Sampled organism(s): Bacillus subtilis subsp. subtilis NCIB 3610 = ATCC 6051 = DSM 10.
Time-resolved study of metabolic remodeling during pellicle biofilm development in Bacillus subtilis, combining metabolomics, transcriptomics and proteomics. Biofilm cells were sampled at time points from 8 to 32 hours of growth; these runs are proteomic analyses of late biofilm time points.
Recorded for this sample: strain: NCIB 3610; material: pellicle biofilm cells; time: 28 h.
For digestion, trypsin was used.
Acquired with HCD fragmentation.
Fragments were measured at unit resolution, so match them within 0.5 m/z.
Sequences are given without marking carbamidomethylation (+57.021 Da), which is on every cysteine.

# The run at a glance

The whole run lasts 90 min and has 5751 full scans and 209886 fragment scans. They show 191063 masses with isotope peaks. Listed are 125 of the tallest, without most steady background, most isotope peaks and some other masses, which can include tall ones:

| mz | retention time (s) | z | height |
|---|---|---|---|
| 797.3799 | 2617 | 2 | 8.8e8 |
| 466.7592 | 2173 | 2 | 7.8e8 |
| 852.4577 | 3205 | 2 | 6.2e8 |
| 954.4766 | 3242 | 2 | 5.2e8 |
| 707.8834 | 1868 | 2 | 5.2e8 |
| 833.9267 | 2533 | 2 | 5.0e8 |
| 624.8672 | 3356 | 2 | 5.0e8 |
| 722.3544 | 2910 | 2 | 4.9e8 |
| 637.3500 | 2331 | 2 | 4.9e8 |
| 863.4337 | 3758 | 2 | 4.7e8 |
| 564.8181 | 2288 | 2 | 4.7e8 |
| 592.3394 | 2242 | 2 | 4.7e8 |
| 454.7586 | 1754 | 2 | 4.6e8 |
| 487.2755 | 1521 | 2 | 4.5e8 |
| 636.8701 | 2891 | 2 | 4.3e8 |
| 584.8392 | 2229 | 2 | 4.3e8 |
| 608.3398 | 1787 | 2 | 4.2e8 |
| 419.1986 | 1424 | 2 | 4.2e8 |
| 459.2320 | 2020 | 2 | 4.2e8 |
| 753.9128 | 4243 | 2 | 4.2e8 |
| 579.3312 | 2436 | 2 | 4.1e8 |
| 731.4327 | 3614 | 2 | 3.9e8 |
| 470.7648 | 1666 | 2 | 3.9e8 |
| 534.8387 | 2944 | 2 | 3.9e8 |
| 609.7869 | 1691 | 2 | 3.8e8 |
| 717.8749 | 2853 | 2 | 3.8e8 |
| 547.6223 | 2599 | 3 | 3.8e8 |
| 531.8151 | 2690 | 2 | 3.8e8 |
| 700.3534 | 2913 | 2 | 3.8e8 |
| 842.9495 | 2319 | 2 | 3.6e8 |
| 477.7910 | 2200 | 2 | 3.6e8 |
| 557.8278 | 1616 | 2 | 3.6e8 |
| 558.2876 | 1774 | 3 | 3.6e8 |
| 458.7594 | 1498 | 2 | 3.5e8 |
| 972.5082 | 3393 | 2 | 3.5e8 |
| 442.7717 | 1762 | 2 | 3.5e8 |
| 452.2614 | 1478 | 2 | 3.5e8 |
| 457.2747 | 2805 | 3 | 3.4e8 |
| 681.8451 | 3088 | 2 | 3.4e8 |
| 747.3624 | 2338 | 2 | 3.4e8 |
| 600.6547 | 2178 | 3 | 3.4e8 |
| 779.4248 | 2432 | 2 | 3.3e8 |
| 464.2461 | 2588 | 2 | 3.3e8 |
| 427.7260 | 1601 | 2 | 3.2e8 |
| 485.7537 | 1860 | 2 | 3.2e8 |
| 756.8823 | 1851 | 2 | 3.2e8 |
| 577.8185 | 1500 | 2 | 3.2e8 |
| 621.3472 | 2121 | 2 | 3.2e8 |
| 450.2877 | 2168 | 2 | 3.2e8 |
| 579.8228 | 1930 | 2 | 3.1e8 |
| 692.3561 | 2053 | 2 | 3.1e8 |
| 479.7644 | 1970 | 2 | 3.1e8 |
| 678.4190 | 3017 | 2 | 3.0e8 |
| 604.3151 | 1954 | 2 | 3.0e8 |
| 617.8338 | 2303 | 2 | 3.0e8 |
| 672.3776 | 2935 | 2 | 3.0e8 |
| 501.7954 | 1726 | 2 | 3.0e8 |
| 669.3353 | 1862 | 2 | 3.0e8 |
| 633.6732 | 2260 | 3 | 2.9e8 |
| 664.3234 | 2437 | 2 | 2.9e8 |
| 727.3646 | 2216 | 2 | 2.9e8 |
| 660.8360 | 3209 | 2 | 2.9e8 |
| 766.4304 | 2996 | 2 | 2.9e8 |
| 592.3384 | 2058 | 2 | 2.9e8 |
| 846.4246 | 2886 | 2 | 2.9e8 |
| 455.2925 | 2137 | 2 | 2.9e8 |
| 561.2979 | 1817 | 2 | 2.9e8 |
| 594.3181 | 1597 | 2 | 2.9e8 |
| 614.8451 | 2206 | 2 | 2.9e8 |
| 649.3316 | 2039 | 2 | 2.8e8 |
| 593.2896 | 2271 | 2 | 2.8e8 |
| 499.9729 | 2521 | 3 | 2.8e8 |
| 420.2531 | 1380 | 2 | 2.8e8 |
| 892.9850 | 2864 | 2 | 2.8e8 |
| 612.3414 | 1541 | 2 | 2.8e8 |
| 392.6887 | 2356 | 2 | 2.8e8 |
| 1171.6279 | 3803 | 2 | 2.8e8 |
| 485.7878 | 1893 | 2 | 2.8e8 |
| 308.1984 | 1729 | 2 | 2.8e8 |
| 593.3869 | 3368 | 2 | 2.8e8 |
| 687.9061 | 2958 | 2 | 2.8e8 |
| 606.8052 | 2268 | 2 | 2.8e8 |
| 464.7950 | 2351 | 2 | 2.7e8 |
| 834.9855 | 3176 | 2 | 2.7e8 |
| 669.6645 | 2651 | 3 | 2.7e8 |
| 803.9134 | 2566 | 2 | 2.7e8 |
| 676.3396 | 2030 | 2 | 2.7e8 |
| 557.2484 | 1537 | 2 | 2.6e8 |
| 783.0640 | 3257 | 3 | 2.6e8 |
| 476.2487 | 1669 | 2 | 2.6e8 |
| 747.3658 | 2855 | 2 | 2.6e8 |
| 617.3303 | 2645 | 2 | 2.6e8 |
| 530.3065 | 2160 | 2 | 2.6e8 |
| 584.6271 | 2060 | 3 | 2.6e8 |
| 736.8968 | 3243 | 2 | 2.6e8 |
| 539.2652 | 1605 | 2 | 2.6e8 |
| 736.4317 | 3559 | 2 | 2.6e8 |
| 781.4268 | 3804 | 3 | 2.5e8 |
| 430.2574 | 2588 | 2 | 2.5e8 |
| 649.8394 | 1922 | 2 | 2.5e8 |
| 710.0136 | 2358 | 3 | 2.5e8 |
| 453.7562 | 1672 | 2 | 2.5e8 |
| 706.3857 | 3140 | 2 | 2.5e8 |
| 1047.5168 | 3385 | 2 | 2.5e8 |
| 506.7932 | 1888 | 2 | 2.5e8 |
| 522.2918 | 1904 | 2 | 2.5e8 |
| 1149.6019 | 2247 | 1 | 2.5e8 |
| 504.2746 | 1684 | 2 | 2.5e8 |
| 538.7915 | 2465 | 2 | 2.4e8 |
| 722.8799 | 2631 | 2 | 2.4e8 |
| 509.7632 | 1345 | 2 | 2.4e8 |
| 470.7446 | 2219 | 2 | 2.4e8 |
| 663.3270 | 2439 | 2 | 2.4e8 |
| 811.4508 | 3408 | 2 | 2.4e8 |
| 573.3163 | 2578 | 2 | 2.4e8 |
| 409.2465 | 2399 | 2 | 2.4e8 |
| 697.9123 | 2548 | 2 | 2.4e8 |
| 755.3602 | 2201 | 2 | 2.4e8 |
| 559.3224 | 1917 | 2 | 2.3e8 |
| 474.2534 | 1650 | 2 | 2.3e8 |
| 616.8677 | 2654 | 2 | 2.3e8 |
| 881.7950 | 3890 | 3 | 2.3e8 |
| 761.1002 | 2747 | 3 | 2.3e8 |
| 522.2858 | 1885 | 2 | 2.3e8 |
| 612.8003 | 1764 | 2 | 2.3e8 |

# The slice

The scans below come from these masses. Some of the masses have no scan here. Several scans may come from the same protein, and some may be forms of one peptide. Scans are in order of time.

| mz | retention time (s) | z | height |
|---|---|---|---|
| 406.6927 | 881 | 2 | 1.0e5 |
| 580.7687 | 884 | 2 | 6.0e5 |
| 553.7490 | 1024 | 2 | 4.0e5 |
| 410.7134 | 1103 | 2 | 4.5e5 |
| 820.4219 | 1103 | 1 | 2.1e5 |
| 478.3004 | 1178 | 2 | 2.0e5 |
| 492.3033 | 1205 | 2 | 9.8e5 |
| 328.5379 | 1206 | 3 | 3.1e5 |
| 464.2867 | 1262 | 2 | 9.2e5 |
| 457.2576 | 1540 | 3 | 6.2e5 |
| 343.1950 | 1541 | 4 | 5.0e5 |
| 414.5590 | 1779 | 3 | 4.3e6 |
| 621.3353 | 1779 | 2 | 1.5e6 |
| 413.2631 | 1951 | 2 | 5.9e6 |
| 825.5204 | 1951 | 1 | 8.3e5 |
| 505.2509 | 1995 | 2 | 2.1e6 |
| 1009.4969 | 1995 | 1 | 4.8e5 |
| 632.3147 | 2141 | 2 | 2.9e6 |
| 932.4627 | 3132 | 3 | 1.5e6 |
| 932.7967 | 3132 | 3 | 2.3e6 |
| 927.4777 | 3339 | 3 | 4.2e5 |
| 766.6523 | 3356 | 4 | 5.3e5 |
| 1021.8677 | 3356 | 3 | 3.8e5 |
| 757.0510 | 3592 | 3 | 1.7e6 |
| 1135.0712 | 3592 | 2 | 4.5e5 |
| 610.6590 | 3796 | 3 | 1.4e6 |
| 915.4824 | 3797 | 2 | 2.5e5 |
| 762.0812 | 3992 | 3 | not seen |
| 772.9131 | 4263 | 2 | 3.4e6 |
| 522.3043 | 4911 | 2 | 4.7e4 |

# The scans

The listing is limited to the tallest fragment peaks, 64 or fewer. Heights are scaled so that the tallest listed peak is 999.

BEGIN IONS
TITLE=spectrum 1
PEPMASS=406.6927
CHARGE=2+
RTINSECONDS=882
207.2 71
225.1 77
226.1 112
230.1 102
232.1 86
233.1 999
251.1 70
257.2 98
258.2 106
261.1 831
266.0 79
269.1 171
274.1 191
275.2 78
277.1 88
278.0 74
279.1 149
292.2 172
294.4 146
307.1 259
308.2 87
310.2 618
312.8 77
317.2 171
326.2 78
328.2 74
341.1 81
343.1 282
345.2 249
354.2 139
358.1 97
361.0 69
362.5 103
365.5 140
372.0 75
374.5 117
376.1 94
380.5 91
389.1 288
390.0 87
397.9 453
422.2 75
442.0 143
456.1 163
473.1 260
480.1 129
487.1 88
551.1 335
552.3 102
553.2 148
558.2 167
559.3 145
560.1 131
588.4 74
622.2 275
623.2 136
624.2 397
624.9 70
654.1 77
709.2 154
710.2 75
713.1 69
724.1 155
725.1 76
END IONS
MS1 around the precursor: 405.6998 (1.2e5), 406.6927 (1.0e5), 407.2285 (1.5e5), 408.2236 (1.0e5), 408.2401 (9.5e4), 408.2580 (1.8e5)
Peaks accounted for: 232.1 a3, 261.1 y2, 361.0 a4, 389.1 b4, 390.0 b4 13C, 397.9 prec-H2O++, 553.2 y4, 654.1 y5
Best candidate: ASTEYNK
Estimated confidence: very low, 35%
Other possibilities: -
Protein: SPbeta prophage-derived uncharacterized protein YomG (yomG, O31978), if the peptide is right

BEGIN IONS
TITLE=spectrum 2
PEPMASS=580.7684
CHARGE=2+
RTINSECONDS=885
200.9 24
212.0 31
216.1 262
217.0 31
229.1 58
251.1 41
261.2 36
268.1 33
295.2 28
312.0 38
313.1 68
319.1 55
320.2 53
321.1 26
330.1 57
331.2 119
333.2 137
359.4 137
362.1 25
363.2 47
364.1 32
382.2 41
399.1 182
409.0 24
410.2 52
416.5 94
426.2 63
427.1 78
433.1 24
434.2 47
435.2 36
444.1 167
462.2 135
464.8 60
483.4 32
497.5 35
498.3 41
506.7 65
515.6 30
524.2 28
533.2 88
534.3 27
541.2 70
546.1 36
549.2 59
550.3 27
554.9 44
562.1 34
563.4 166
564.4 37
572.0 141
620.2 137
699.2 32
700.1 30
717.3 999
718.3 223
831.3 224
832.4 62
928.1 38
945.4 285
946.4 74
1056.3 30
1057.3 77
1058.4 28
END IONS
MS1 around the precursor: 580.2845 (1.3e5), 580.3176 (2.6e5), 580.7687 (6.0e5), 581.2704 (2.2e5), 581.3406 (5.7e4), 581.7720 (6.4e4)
Peaks accounted for: 216.1 b2, 312.0 b3-H2O, 313.1 b3-NH3, 330.1 b3, 333.2 y3, 359.4 y7++, 416.5 y8++, 426.2 b4-H2O, 427.1 b4-NH3, 444.1 b4, 462.2 y4, 524.2 b5-NH3, 533.2 y5, 534.3 y5 13C, 541.2 b5, 572.0 prec-H2O++, 620.2 y6, 699.2 b7, 717.3 y7, 718.3 y7 13C, 831.3 y8, 832.4 y8 13C, 945.4 y9, 946.4 y9 13C
Best candidate: NTNNPSAEGTR
Estimated confidence: high, 99%
Other possibilities: -
Protein: Aspartokinase 3 (yclM, P94417)

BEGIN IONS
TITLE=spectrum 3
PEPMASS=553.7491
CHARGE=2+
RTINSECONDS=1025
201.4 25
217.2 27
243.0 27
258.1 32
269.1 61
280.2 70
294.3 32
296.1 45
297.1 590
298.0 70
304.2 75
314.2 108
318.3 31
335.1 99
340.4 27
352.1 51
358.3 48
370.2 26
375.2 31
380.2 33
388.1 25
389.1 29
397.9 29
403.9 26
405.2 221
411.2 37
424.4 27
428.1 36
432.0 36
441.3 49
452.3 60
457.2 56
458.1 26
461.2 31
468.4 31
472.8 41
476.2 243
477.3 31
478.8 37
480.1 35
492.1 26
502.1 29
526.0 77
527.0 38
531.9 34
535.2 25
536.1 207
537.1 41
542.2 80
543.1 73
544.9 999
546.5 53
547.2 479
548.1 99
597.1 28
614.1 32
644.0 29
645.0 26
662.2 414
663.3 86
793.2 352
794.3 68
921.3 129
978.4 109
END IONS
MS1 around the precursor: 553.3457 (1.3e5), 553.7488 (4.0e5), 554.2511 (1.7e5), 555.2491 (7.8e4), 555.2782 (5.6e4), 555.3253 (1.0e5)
Peaks accounted for: 296.1 b3-H2O, 297.1 b3-NH3, 304.2 y2, 314.2 b3, 405.2 y3, 428.1 b4-NH3, 461.2 y8++, 476.2 y4, 477.3 y4 13C, 542.2 b5-H2O, 544.9 prec-H2O++, 547.2 y5, 548.1 y5 13C, 614.1 b6-NH3, 662.2 y6, 663.3 y6 13C, 793.2 y7, 794.3 y7 13C, 921.3 y8, 978.4 y9
Best candidate: QGQMDAATER
Estimated confidence: high, 99%
Other possibilities: -
Protein: Aspartokinase 3 (yclM, P94417)

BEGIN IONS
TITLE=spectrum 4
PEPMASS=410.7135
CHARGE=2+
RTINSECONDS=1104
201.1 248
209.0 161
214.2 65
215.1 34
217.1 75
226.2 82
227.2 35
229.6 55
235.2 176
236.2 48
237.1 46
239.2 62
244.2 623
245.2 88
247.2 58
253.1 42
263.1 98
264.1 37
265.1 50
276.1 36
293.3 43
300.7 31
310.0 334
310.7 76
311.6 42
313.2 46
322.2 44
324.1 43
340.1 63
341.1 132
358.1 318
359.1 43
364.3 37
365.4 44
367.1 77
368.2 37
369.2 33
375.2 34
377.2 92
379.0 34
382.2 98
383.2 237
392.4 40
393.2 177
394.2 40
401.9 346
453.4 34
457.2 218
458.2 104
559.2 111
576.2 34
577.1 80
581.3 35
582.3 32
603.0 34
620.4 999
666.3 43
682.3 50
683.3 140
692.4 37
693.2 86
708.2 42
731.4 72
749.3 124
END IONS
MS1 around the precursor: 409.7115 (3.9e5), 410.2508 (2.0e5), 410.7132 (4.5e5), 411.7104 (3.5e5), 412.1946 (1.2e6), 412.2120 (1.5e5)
Peaks accounted for: 201.1 b2, 244.2 y2, 340.1 y3-H2O, 341.1 y3-NH3, 358.1 y3, 359.1 y3 13C, 401.9 prec-H2O++, 457.2 y4, 559.2 b5-H2O, 577.1 b5, 620.4 y5, 749.3 y6
Best candidate: AEYVNPK
Estimated confidence: high, 99%
Other possibilities: -
Protein: Aspartokinase 3 (yclM, P94417)

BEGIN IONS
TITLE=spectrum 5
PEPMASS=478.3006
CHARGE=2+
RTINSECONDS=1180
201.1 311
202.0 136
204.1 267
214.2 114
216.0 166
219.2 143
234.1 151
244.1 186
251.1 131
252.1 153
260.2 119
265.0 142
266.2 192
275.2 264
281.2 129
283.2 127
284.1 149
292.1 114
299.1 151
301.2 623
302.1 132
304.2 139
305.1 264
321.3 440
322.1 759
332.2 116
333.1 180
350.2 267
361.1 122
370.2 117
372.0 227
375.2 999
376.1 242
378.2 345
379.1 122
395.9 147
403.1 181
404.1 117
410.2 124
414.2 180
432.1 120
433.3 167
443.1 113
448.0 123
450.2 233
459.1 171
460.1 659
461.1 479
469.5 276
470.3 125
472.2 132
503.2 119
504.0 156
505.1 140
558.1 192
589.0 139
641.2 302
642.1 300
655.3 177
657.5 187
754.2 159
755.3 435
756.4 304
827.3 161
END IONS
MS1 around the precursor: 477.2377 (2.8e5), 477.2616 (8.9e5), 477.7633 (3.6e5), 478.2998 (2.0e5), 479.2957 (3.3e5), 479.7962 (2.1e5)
Peaks accounted for: 204.1 y2, 281.2 b3-H2O, 283.2 y3-H2O, 299.1 b3, 301.2 y3, 370.2 a4, 372.0 y4, 459.1 y5, 469.5 prec-H2O++, 558.1 y6, 655.3 b7, 657.5 y7, 756.4 y8, 827.3 y9
Best candidate: KAVVVSAPGK
Estimated confidence: high, 99%
Other possibilities: -
Protein: Aspartokinase 3 (yclM, P94417)

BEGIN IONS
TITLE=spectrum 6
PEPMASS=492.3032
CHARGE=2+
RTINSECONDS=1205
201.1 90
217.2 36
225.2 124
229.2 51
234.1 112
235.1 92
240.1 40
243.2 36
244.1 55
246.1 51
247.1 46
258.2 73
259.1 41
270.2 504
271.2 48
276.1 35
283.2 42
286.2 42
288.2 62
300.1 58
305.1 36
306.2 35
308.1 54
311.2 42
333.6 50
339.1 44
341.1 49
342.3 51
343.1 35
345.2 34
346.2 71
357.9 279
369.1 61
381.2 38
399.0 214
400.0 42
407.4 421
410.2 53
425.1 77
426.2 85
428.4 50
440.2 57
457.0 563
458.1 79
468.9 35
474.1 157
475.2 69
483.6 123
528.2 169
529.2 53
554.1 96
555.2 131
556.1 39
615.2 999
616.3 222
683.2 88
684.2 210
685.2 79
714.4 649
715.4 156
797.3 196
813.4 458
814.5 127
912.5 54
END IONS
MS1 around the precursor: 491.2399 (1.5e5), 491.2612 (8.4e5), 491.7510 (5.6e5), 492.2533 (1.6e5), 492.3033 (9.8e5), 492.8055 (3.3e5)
Peaks accounted for: 270.2 b3, 286.2 y2-NH3, 308.1 y6++, 341.1 a4, 357.9 y7++, 407.4 y8++, 440.2 y4-NH3, 457.0 y9++ or y4, 528.2 y5, 529.2 y5 13C, 615.2 y6, 616.3 y6 13C, 714.4 y7, 715.4 y7 13C, 813.4 y8, 814.5 y8 13C, 912.5 y9
Best candidate: AVVVSAPGKR
Estimated confidence: high, 99%
Other possibilities: -
Protein: a variant or close relative of Aspartokinase 3 (yclM, P94417)

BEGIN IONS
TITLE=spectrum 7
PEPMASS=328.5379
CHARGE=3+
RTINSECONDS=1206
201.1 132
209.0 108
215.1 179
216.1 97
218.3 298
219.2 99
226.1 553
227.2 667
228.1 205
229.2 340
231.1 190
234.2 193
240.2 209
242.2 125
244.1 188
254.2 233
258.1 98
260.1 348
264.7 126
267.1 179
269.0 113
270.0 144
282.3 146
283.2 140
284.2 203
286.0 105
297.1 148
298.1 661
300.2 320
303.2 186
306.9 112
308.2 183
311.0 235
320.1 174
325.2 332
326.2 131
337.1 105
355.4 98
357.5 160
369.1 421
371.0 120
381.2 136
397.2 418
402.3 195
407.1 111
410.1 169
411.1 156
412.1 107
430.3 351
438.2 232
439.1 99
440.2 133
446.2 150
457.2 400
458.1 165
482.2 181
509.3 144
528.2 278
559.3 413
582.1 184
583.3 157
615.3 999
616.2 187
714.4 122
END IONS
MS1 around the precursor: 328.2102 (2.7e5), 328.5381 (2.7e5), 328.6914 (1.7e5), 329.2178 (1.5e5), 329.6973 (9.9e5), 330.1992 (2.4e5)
Same neutral mass as scan 6, at another charge and at about the same time. The peaks in common include that scan's b3, y5, y6, y6++, y7, y7++ and y8++.
Peaks accounted for: 242.2 a3, 270.0 b3, 303.2 y2, 308.2 y6++, 357.5 y7++, 369.1 b4, 407.1 y8++, 457.2 y4, 458.1 y4 13C, 528.2 y5, 615.3 y6, 616.2 y6 13C, 714.4 y7
Best candidate: AVVVSAPGKR
Estimated confidence: high, 99%
Other possibilities: -
Protein: a variant or close relative of Aspartokinase 3 (yclM, P94417)

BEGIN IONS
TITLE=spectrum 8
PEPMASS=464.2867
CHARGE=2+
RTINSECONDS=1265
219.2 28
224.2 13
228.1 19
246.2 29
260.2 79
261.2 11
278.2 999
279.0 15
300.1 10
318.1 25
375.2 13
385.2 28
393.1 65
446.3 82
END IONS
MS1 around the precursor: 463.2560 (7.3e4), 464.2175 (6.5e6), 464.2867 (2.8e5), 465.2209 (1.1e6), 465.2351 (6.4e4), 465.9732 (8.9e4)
Peaks accounted for: no ion series assigned
Best candidate: no confident match

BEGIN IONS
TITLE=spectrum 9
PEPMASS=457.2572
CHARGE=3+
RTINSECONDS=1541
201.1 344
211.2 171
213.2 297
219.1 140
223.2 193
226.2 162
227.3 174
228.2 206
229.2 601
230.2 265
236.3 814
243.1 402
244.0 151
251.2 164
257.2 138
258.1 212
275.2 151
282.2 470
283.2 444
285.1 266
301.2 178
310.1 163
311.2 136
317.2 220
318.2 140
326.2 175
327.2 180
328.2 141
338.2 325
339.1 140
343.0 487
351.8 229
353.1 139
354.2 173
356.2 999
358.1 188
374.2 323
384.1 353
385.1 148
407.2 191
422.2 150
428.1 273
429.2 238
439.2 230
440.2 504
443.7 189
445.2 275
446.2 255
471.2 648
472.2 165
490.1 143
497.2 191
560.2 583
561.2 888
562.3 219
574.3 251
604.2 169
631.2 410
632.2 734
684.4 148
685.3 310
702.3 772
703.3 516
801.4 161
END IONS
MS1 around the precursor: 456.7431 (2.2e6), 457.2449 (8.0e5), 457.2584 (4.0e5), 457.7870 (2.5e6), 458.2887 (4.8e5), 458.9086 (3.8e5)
Peaks accounted for: 236.3 y4++, 356.2 a3 or y3-H2O, 374.2 y3, 384.1 b3, 471.2 y4, 472.2 y4 13C, 497.2 b4
Best candidate: VFHIVTSDPARK
Estimated confidence: fairly high, 90%
Other possibilities: -
Protein: Aspartokinase 3 (yclM, P94417)

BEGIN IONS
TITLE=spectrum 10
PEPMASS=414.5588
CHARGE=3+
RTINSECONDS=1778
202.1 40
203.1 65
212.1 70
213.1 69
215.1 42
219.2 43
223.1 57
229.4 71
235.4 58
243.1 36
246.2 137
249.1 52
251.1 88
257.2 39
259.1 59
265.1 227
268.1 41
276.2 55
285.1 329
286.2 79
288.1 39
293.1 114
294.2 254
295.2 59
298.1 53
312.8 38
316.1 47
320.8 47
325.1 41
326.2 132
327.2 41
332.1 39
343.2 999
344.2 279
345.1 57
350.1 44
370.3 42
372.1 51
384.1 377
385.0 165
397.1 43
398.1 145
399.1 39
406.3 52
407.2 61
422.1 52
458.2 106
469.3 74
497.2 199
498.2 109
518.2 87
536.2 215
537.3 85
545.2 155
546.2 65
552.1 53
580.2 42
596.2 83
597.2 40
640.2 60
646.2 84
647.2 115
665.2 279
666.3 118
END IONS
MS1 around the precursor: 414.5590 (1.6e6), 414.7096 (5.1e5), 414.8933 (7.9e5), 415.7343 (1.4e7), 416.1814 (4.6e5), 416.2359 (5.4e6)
Relative to scan 9, the neutral mass is about 128.10 Da lighter. Recurring here: scan 9's b3 and b4. Moved by the same mass: that scan's y3 to 246.2 (y2 here), y4 to 343.2 (y3 here).
Peaks accounted for: 246.2 y2, 343.2 y3, 384.1 b3, 458.2 y4, 497.2 b4, 545.2 y5, 546.2 y5 13C, 596.2 b5, 597.2 b5 13C, 646.2 y6
Best candidate: VFHIVTSDPAR
Estimated confidence: high, 99%
Other possibilities: -
Protein: Aspartokinase 3 (yclM, P94417)

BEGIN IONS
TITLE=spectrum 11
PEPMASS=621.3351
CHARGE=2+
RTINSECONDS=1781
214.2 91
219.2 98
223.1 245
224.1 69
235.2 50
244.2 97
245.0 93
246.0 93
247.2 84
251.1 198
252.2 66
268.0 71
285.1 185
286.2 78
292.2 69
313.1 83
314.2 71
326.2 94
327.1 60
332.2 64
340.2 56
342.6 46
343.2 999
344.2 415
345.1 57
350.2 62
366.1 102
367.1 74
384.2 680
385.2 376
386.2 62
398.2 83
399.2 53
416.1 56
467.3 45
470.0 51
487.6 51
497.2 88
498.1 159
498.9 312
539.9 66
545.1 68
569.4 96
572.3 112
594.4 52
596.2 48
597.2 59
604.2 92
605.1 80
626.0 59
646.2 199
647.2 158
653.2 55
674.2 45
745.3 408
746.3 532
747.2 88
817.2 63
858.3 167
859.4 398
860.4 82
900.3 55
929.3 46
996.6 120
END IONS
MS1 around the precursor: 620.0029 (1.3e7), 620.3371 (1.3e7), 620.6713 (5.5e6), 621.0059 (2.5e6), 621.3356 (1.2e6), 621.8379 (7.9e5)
The same neutral mass as scan 10, at another charge and at about the same time. Shared peaks include that scan's b3, b4, b5, y2, y3, y5 and y6.
Peaks accounted for: 219.2 a2, 246.0 y2, 326.2 y3-NH3, 343.2 y3, 366.1 b3-H2O, 384.2 b3, 497.2 b4, 498.1 y9++, 545.1 y5, 596.2 b5, 646.2 y6, 745.3 y7, 858.3 y8, 996.6 b9
Best candidate: VFHIVTSDPAR
Estimated confidence: high, 99%
Other possibilities: -
Protein: Aspartokinase 3 (yclM, P94417)

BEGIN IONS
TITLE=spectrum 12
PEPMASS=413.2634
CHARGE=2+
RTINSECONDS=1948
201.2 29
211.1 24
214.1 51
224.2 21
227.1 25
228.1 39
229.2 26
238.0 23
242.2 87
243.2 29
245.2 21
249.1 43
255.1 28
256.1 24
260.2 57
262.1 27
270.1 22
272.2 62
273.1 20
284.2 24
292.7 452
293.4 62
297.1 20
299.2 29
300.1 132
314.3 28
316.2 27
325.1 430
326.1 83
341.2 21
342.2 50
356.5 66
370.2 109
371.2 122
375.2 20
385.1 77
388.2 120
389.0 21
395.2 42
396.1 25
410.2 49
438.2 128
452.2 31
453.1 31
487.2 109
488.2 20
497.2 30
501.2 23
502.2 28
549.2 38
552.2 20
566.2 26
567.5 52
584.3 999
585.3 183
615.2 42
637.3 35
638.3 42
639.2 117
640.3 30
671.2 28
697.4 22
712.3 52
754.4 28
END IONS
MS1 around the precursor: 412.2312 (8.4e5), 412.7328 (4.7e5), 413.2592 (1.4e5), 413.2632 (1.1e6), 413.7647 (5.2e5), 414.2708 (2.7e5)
Peaks accounted for: 214.1 a3, 242.2 b3, 260.2 y2, 292.7 y5++, 370.2 y3-H2O, 371.2 y3-NH3, 388.2 y3, 438.2 b5, 487.2 y4, 488.2 y4 13C, 566.2 b6, 584.3 y5, 585.3 y5 13C, 697.4 y6, 754.4 y7
Best candidate: AGIPVQIK
Estimated confidence: high, 99%
Other possibilities: -
Protein: Aspartokinase 3 (yclM, P94417)

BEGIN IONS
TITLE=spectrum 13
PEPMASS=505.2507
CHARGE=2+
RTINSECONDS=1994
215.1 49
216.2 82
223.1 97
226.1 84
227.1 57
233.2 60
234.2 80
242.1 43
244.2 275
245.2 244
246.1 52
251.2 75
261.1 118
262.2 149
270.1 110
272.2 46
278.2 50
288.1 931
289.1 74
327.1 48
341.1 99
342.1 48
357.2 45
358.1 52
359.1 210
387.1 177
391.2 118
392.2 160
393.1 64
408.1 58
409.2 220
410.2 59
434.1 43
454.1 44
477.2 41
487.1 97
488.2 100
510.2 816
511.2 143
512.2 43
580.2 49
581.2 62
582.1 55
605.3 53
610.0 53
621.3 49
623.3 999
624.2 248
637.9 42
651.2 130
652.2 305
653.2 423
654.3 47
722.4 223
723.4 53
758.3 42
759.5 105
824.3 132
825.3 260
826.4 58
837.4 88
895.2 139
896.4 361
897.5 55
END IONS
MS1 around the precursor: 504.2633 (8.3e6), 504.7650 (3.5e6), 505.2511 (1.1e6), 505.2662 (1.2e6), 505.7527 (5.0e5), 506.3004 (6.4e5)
Peaks accounted for: 244.2 y2-H2O, 262.2 y2, 270.1 b3-H2O, 288.1 b3, 359.1 a4, 387.1 b4, 391.2 y3-H2O, 392.2 y3-NH3, 409.2 y3, 410.2 y3 13C, 510.2 y4, 511.2 y4 13C, 605.3 y5-H2O, 623.3 y5, 624.2 y5 13C, 722.4 y6, 723.4 y6 13C, 837.4 y7
Best candidate: DGDVITFSR
Estimated confidence: high, 99%
Other possibilities: -
Protein: Aspartokinase 3 (yclM, P94417)

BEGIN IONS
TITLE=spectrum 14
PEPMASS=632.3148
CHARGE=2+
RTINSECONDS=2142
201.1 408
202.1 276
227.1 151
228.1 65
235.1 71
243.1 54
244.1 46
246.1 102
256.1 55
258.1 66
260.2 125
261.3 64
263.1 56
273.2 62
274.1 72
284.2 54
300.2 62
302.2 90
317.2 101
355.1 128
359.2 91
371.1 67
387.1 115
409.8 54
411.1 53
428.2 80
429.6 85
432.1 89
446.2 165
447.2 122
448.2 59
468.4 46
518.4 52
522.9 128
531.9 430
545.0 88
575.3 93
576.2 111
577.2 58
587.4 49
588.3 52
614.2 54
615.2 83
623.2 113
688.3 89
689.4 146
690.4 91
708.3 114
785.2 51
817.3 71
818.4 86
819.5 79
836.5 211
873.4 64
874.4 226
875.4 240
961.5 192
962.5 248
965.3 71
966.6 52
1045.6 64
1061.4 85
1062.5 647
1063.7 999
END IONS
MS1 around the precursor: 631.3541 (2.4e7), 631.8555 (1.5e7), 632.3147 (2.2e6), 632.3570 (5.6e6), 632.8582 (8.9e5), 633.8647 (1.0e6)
Peaks accounted for: 202.1 b2, 246.1 y2, 273.2 y5++, 300.2 y3-NH3, 317.2 y3, 411.1 b4-NH3, 428.2 b4, 432.1 y4, 522.9 y9-H2O++, 531.9 y9++, 623.2 prec-H2O++, 708.3 y6, 818.4 y7-H2O, 836.5 y7, 1062.5 y9
Best candidate: SNPEQYLDAVK
Estimated confidence: high, 99%
Other possibilities: -
Protein: Aspartokinase 3 (yclM, P94417)

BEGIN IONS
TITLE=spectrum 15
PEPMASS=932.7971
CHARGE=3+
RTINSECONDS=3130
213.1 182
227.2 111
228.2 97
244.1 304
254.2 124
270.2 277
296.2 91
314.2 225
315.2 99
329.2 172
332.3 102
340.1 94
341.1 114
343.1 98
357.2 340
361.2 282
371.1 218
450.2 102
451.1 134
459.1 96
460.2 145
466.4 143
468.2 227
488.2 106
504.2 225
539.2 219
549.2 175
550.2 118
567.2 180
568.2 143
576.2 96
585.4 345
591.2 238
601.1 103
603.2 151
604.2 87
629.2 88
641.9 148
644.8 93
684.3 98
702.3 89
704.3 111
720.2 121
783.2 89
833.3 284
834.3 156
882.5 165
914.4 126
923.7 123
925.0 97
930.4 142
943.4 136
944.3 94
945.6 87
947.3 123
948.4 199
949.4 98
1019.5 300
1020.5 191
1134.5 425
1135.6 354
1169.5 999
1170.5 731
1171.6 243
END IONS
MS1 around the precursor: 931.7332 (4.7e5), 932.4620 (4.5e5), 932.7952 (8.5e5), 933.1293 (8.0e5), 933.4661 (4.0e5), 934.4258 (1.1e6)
Peaks accounted for: 244.1 b3, 357.2 b4, 451.1 y3, 504.2 b5, 585.4 y9++ or b6-H2O, 603.2 b6, 641.9 y10++, 704.3 b7, 925.0 y16++, 930.4 b9-NH3, 943.4 y7, 944.3 y7 13C, 947.3 b9, 1169.5 y9, 1170.5 y9 13C
Best candidate: DAGLFVTNEPGNAQVLPESYQNLYR via the M+1 peak
Estimated confidence: fairly high, 85%
Other possibilities: -
Protein: Aspartokinase 3 (yclM, P94417)

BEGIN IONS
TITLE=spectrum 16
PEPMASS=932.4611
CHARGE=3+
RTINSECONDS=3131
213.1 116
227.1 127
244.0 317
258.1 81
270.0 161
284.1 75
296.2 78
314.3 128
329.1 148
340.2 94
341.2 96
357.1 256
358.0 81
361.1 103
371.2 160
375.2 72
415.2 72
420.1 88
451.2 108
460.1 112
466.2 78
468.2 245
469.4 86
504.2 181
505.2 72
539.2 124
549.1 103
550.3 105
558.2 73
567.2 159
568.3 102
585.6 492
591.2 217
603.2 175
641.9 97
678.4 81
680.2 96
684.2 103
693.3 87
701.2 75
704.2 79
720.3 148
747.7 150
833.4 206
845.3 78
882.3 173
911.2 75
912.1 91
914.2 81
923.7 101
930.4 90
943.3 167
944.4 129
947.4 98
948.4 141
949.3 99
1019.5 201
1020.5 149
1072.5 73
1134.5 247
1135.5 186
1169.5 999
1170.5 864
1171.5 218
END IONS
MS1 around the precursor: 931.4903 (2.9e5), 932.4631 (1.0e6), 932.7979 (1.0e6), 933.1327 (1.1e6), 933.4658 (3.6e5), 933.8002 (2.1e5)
Peaks accounted for: 244.0 b3, 329.1 a4, 357.1 b4, 358.0 b4 13C, 451.2 y3, 504.2 b5, 505.2 b5 13C, 585.6 y9++, 603.2 b6, 641.9 y10++, 693.3 y5, 704.2 b7, 943.3 y7, 944.4 y7 13C, 947.4 b9, 1072.5 y8, 1169.5 y9, 1170.5 y9 13C
Best candidate: DAGLFVTNEPGNAQVLPESYQNLYR
Estimated confidence: high, 99%
Other possibilities: -
Protein: Aspartokinase 3 (yclM, P94417)

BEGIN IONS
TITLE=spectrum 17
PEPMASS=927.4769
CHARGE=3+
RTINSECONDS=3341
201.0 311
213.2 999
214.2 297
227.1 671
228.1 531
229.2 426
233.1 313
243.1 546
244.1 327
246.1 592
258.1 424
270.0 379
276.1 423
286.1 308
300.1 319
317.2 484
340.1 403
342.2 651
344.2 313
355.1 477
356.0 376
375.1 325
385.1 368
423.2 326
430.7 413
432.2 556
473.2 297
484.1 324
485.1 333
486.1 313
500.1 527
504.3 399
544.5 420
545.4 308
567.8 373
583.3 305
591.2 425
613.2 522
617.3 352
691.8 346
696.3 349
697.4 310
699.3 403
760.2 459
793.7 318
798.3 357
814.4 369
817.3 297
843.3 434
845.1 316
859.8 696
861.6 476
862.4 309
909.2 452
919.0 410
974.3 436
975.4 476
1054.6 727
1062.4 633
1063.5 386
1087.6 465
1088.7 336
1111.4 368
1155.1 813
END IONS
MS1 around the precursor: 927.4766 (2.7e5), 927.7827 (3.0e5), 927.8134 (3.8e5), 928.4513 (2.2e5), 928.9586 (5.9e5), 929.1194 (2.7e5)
Peaks accounted for: 246.1 y2, 270.0 b2, 317.2 y3, 385.1 b3, 432.2 y4, 500.1 b4, 613.2 b5, 696.3 y12++, 760.2 b6, 974.3 b8, 1062.4 y9, 1063.5 y9 13C, 1087.6 b9, 1088.7 b9 13C
Best candidate: IRDDLFTLLEGDKSNPEQYLDAVK via the M+1 peak
Estimated confidence: fairly high, 90%
Other possibilities: IRDDLFTLLEGDKSN[+0.9840]PEQYLDAVK, very low, 5%
The extra dalton could be deamidation or an isotope peak.
Protein: Aspartokinase 3 (yclM, P94417)

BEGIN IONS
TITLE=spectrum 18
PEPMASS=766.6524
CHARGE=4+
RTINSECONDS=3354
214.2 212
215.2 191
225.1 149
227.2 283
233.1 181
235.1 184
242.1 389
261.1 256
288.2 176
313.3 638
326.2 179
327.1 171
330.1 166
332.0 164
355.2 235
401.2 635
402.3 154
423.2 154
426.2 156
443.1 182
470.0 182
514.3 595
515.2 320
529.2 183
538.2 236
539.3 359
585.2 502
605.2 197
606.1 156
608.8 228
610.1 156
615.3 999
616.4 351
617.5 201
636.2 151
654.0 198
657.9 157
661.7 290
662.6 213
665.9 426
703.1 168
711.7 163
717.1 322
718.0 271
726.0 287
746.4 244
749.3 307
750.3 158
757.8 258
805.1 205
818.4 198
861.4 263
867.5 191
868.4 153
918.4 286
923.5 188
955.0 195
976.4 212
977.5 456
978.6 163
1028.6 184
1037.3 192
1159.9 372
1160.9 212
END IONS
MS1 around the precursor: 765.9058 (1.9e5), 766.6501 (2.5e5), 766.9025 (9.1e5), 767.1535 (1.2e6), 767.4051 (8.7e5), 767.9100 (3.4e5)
Peaks accounted for: 288.2 y2, 313.3 b3, 401.2 y3, 402.3 y3 13C, 426.2 b4, 514.3 y4, 539.3 b5, 615.3 y5, 616.4 y5 13C, 665.9 y12++, 746.4 y6, 749.3 b13++, 818.4 b14++, 861.4 y7, 867.5 b15++, 976.4 y8, 1159.9 b21++
Best candidate: ALQILEEHGLTYEHVPSGIDDMTIILR
Estimated confidence: high, 99%
Other possibilities: -
Protein: Aspartokinase 3 (yclM, P94417)

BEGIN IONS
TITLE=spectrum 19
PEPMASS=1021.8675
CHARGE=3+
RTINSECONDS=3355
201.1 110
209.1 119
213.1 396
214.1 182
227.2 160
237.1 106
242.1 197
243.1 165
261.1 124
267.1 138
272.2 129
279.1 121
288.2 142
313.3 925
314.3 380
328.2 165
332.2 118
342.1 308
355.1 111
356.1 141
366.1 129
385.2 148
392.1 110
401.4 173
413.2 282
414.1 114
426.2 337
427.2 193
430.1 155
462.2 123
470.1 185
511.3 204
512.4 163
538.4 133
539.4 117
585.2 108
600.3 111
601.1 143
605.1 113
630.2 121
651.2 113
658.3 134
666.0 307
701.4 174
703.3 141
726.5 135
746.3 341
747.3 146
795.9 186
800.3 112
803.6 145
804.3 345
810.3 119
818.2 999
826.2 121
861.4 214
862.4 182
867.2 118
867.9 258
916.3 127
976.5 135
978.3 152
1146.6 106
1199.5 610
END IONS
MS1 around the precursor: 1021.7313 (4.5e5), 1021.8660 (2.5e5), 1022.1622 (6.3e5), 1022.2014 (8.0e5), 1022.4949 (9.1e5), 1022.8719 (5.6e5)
Same neutral mass as scan 18, in a different charge state and at about the same time. The peaks in common include that scan's b14++, b15++, y2, y3, y6, y7, y8 and y12++.
Peaks accounted for: 201.1 y3++, 288.2 y2, 313.3 b3, 401.4 y3, 426.2 b4, 666.0 y12++, 746.3 y6, 747.3 y6 13C, 818.2 b14++, 861.4 y7, 867.9 b15++, 916.3 b16++ or b8-H2O, 976.5 y8, 1146.6 y10
Best candidate: ALQILEEHGLTYEHVPSGIDDMTIILR
Estimated confidence: fairly high, 90%
Other possibilities: -
Protein: Aspartokinase 3 (yclM, P94417)

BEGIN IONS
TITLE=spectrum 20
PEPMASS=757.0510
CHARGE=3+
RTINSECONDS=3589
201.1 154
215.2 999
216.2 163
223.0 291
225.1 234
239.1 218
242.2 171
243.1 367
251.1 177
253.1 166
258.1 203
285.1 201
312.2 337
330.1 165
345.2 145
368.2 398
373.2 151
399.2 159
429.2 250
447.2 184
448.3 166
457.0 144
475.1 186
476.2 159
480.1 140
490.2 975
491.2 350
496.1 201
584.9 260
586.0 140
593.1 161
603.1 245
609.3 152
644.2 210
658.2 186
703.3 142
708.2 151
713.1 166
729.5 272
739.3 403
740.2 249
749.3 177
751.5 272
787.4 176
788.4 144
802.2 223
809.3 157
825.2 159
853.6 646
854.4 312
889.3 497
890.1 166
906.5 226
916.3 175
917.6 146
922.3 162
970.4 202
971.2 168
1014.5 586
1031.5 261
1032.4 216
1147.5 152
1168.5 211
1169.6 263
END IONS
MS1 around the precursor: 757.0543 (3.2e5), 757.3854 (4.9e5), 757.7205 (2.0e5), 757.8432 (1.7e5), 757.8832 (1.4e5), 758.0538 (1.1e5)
Peaks accounted for: 215.2 a2, 225.1 b2-H2O, 243.1 b2, 312.2 b3-H2O, 330.1 b3, 475.1 b4-H2O, 490.2 y4, 491.2 y4 13C, 584.9 y10++, 593.1 y16+++ or a6, 603.1 y5 or b6-H2O, 658.2 y11++, 751.5 y13++, 787.4 y7, 825.2 y14++ or b15-H2O++, 853.6 y15++, 889.3 y16++, 916.3 y8, 970.4 y17++, 1014.5 y18++, 1031.5 y9, 1032.4 y9 13C, 1168.5 y10
Best candidate: ELSYAGFSVFHDEALIPAFR
Estimated confidence: high, 99%
Other possibilities: -
Protein: Aspartokinase 3 (yclM, P94417)

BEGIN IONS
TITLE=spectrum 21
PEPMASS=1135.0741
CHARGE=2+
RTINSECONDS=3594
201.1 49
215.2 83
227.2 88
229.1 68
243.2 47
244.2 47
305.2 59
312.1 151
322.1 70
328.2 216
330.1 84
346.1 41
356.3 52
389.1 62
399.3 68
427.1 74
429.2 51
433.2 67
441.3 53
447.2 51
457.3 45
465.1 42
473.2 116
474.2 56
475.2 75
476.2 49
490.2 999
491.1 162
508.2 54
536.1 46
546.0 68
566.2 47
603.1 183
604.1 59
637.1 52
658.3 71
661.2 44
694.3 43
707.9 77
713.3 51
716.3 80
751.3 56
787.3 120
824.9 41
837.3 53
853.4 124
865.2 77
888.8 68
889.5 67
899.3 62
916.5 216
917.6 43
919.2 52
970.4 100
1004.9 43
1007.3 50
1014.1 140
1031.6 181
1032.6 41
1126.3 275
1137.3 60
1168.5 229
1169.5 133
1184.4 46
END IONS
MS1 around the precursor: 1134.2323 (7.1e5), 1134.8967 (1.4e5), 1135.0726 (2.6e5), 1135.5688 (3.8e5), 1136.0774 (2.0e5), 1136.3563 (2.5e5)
The same neutral mass as scan 20, at another charge and at about the same time. The peaks in common include scan 20's y8, y9, y10, y11++, y15++, y16++, y17++ and y18++.
Peaks accounted for: 215.2 a2, 243.2 b2, 312.1 b3-H2O, 322.1 y2, 330.1 b3, 465.1 a4, 473.2 y4-NH3, 475.2 b4-H2O, 490.2 y4, 491.1 y4 13C, 536.1 a5, 603.1 b6-H2O or y5, 658.3 y11++, 707.9 y12++, 716.3 y6, 787.3 y7, 837.3 b8-H2O, 853.4 y15++, 888.8 y16++, 916.5 y8, 917.6 y8 13C, 970.4 y17++, 1014.1 y18++, 1031.6 y9, 1032.6 y9 13C, 1126.3 prec-H2O++, 1168.5 y10, 1169.5 y10 13C
Best candidate: ELSYAGFSVFHDEALIPAFR
Estimated confidence: high, 99%
Other possibilities: -
Protein: Aspartokinase 3 (yclM, P94417)

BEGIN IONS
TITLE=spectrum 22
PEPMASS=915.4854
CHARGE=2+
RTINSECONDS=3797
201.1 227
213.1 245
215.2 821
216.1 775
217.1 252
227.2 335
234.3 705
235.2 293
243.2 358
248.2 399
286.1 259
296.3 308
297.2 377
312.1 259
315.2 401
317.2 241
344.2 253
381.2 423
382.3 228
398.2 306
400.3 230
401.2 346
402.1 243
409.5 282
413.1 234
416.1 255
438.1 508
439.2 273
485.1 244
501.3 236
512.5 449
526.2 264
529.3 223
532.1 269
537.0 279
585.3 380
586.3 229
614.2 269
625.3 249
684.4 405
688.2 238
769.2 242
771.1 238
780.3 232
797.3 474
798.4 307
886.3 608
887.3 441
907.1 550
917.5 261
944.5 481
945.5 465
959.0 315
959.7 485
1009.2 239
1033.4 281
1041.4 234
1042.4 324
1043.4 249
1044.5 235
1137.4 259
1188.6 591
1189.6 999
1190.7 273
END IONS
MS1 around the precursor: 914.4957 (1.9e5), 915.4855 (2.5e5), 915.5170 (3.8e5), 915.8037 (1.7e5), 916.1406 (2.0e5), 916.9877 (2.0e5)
Peaks accounted for: 234.3 y2, 286.1 b2, 381.2 y3, 401.2 b3, 438.1 y4, 585.3 y5, 684.4 b6, 797.3 b7, 798.4 b7 13C, 886.3 y8, 887.3 y8 13C, 944.5 b8, 1033.4 y9, 1041.4 b9
Best candidate: ERDGLIIFPGFFGFSK
Estimated confidence: high, 99%
Other possibilities: -
Protein: Aspartokinase 3 (yclM, P94417)

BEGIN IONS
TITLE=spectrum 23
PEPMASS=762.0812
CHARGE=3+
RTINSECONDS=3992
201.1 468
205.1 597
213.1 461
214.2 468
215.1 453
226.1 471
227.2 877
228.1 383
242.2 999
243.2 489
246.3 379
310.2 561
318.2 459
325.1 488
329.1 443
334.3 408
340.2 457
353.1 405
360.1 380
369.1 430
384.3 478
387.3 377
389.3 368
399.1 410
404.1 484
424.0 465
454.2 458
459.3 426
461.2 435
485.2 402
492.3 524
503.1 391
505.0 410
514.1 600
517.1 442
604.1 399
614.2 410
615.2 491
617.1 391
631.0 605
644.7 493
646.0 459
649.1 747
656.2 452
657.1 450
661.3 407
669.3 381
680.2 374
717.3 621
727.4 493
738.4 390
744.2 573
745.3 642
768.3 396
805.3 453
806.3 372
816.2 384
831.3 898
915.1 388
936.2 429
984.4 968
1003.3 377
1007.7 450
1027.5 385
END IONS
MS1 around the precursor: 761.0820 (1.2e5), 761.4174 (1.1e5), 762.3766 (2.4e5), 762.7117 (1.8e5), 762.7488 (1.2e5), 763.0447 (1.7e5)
Peaks accounted for: 214.2 a2, 242.2 b2, 360.1 y4, 459.3 y5, 661.3 y7, 727.4 b15++, 768.3 b8, 1027.5 y11
Best candidate: LQPGSTIAIMGMGPVGLMAVAAAK
Estimated confidence: fairly high, 90%
Other possibilities: -
Protein: Sorbitol dehydrogenase (gutB, Q06004)

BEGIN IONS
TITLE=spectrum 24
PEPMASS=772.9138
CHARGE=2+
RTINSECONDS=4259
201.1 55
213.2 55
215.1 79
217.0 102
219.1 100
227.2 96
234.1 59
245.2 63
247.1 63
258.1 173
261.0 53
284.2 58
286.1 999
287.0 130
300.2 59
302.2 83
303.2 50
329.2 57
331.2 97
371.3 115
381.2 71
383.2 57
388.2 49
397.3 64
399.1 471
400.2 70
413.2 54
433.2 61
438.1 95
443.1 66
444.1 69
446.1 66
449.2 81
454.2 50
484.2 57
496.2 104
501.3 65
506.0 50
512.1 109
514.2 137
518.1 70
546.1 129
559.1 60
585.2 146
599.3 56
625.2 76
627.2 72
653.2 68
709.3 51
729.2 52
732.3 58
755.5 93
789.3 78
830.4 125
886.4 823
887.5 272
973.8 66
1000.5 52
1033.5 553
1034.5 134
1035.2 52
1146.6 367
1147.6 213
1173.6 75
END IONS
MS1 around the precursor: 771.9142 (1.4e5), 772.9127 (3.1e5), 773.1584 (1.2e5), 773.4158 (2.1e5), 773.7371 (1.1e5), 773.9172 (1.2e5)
Compared with scan 22, the neutral mass is about 285.14 Da lighter. The peaks in common include scan 22's y2, y4, y5, y8 and y9. Moved by the same mass: that scan's b6 to 399.1 (b4 here), b7 to 512.1 (b5 here).
Peaks accounted for: 217.0 y2-NH3, 234.1 y2, 258.1 a3, 286.1 b3, 371.3 a4, 399.1 b4, 400.2 b4 13C, 438.1 y4, 484.2 a5, 512.1 b5, 585.2 y5, 732.3 y6, 789.3 y7, 886.4 y8, 887.5 y8 13C, 1033.5 y9, 1034.5 y9 13C, 1146.6 y10, 1147.6 y10 13C
Best candidate: DGLIIFPGFFGFSK
Estimated confidence: high, 99%
Other possibilities: -
Protein: Aspartokinase 3 (yclM, P94417)

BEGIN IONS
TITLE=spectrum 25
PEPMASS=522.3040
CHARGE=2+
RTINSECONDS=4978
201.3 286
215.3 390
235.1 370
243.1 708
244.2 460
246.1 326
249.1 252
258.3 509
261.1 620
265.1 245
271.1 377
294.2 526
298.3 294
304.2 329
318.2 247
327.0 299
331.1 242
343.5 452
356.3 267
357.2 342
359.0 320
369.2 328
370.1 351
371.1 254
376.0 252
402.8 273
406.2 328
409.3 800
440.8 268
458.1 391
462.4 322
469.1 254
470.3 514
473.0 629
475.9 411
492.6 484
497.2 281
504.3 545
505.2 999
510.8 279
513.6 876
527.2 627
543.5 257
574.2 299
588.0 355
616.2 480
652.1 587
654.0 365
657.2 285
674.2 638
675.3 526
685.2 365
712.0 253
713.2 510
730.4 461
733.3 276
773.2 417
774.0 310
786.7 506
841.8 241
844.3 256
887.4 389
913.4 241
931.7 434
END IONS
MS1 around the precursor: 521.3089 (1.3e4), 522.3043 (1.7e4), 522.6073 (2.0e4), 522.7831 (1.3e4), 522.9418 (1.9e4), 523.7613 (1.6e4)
Peaks accounted for: no ion series assigned
Best candidate: no confident match

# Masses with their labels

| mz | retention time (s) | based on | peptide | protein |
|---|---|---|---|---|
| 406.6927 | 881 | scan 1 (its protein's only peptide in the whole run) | ASTEYNK (only a guess) | yomG, if the peptide is right (rests on one peptide) |
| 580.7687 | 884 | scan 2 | NTNNPSAEGTR | yclM |
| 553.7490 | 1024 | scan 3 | QGQMDAATER | yclM |
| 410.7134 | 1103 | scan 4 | AEYVNPK | yclM |
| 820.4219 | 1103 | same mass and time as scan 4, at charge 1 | AEYVNPK | yclM |
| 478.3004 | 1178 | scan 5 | KAVVVSAPGK | yclM |
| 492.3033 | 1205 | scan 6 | AVVVSAPGKR | a variant or close relative of yclM |
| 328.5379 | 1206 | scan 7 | AVVVSAPGKR | a variant or close relative of yclM |
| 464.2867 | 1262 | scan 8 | unknown | - |
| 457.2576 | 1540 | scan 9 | VFHIVTSDPARK | yclM |
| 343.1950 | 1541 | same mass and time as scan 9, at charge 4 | VFHIVTSDPARK | yclM |
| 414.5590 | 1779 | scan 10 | VFHIVTSDPAR | yclM |
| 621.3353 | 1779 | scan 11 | VFHIVTSDPAR | yclM |
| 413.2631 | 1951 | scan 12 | AGIPVQIK | yclM |
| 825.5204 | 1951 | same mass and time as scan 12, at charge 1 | AGIPVQIK | yclM |
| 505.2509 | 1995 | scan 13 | DGDVITFSR | yclM |
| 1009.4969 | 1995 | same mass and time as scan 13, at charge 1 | DGDVITFSR | yclM |
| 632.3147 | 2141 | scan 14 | SNPEQYLDAVK | yclM |
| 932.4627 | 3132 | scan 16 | DAGLFVTNEPGNAQVLPESYQNLYR | yclM |
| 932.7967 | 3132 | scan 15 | DAGLFVTNEPGNAQVLPESYQNLYR via the M+1 peak | yclM |
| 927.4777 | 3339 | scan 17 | IRDDLFTLLEGDKSNPEQYLDAVK via the M+1 peak | yclM |
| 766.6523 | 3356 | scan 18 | ALQILEEHGLTYEHVPSGIDDMTIILR | yclM |
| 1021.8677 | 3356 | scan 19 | ALQILEEHGLTYEHVPSGIDDMTIILR | yclM |
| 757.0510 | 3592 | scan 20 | ELSYAGFSVFHDEALIPAFR | yclM |
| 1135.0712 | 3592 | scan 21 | ELSYAGFSVFHDEALIPAFR | yclM |
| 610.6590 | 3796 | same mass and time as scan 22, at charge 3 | ERDGLIIFPGFFGFSK | yclM |
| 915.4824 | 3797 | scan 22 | ERDGLIIFPGFFGFSK | yclM |
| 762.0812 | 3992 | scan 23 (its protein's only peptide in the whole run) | LQPGSTIAIMGMGPVGLMAVAAAK | gutB (rests on one peptide) |
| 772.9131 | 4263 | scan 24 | DGLIIFPGFFGFSK | yclM |
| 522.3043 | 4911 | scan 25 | unknown | - |

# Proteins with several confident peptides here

- Scans 2, 3, 4, 5, 6, 7, 9, 10, 11, 12, 13, 14, 15, 16, 17, 18, 19, 20, 21, 22 and 24: 16 peptides of Aspartokinase 3 (yclM, P94417) or of its close relatives.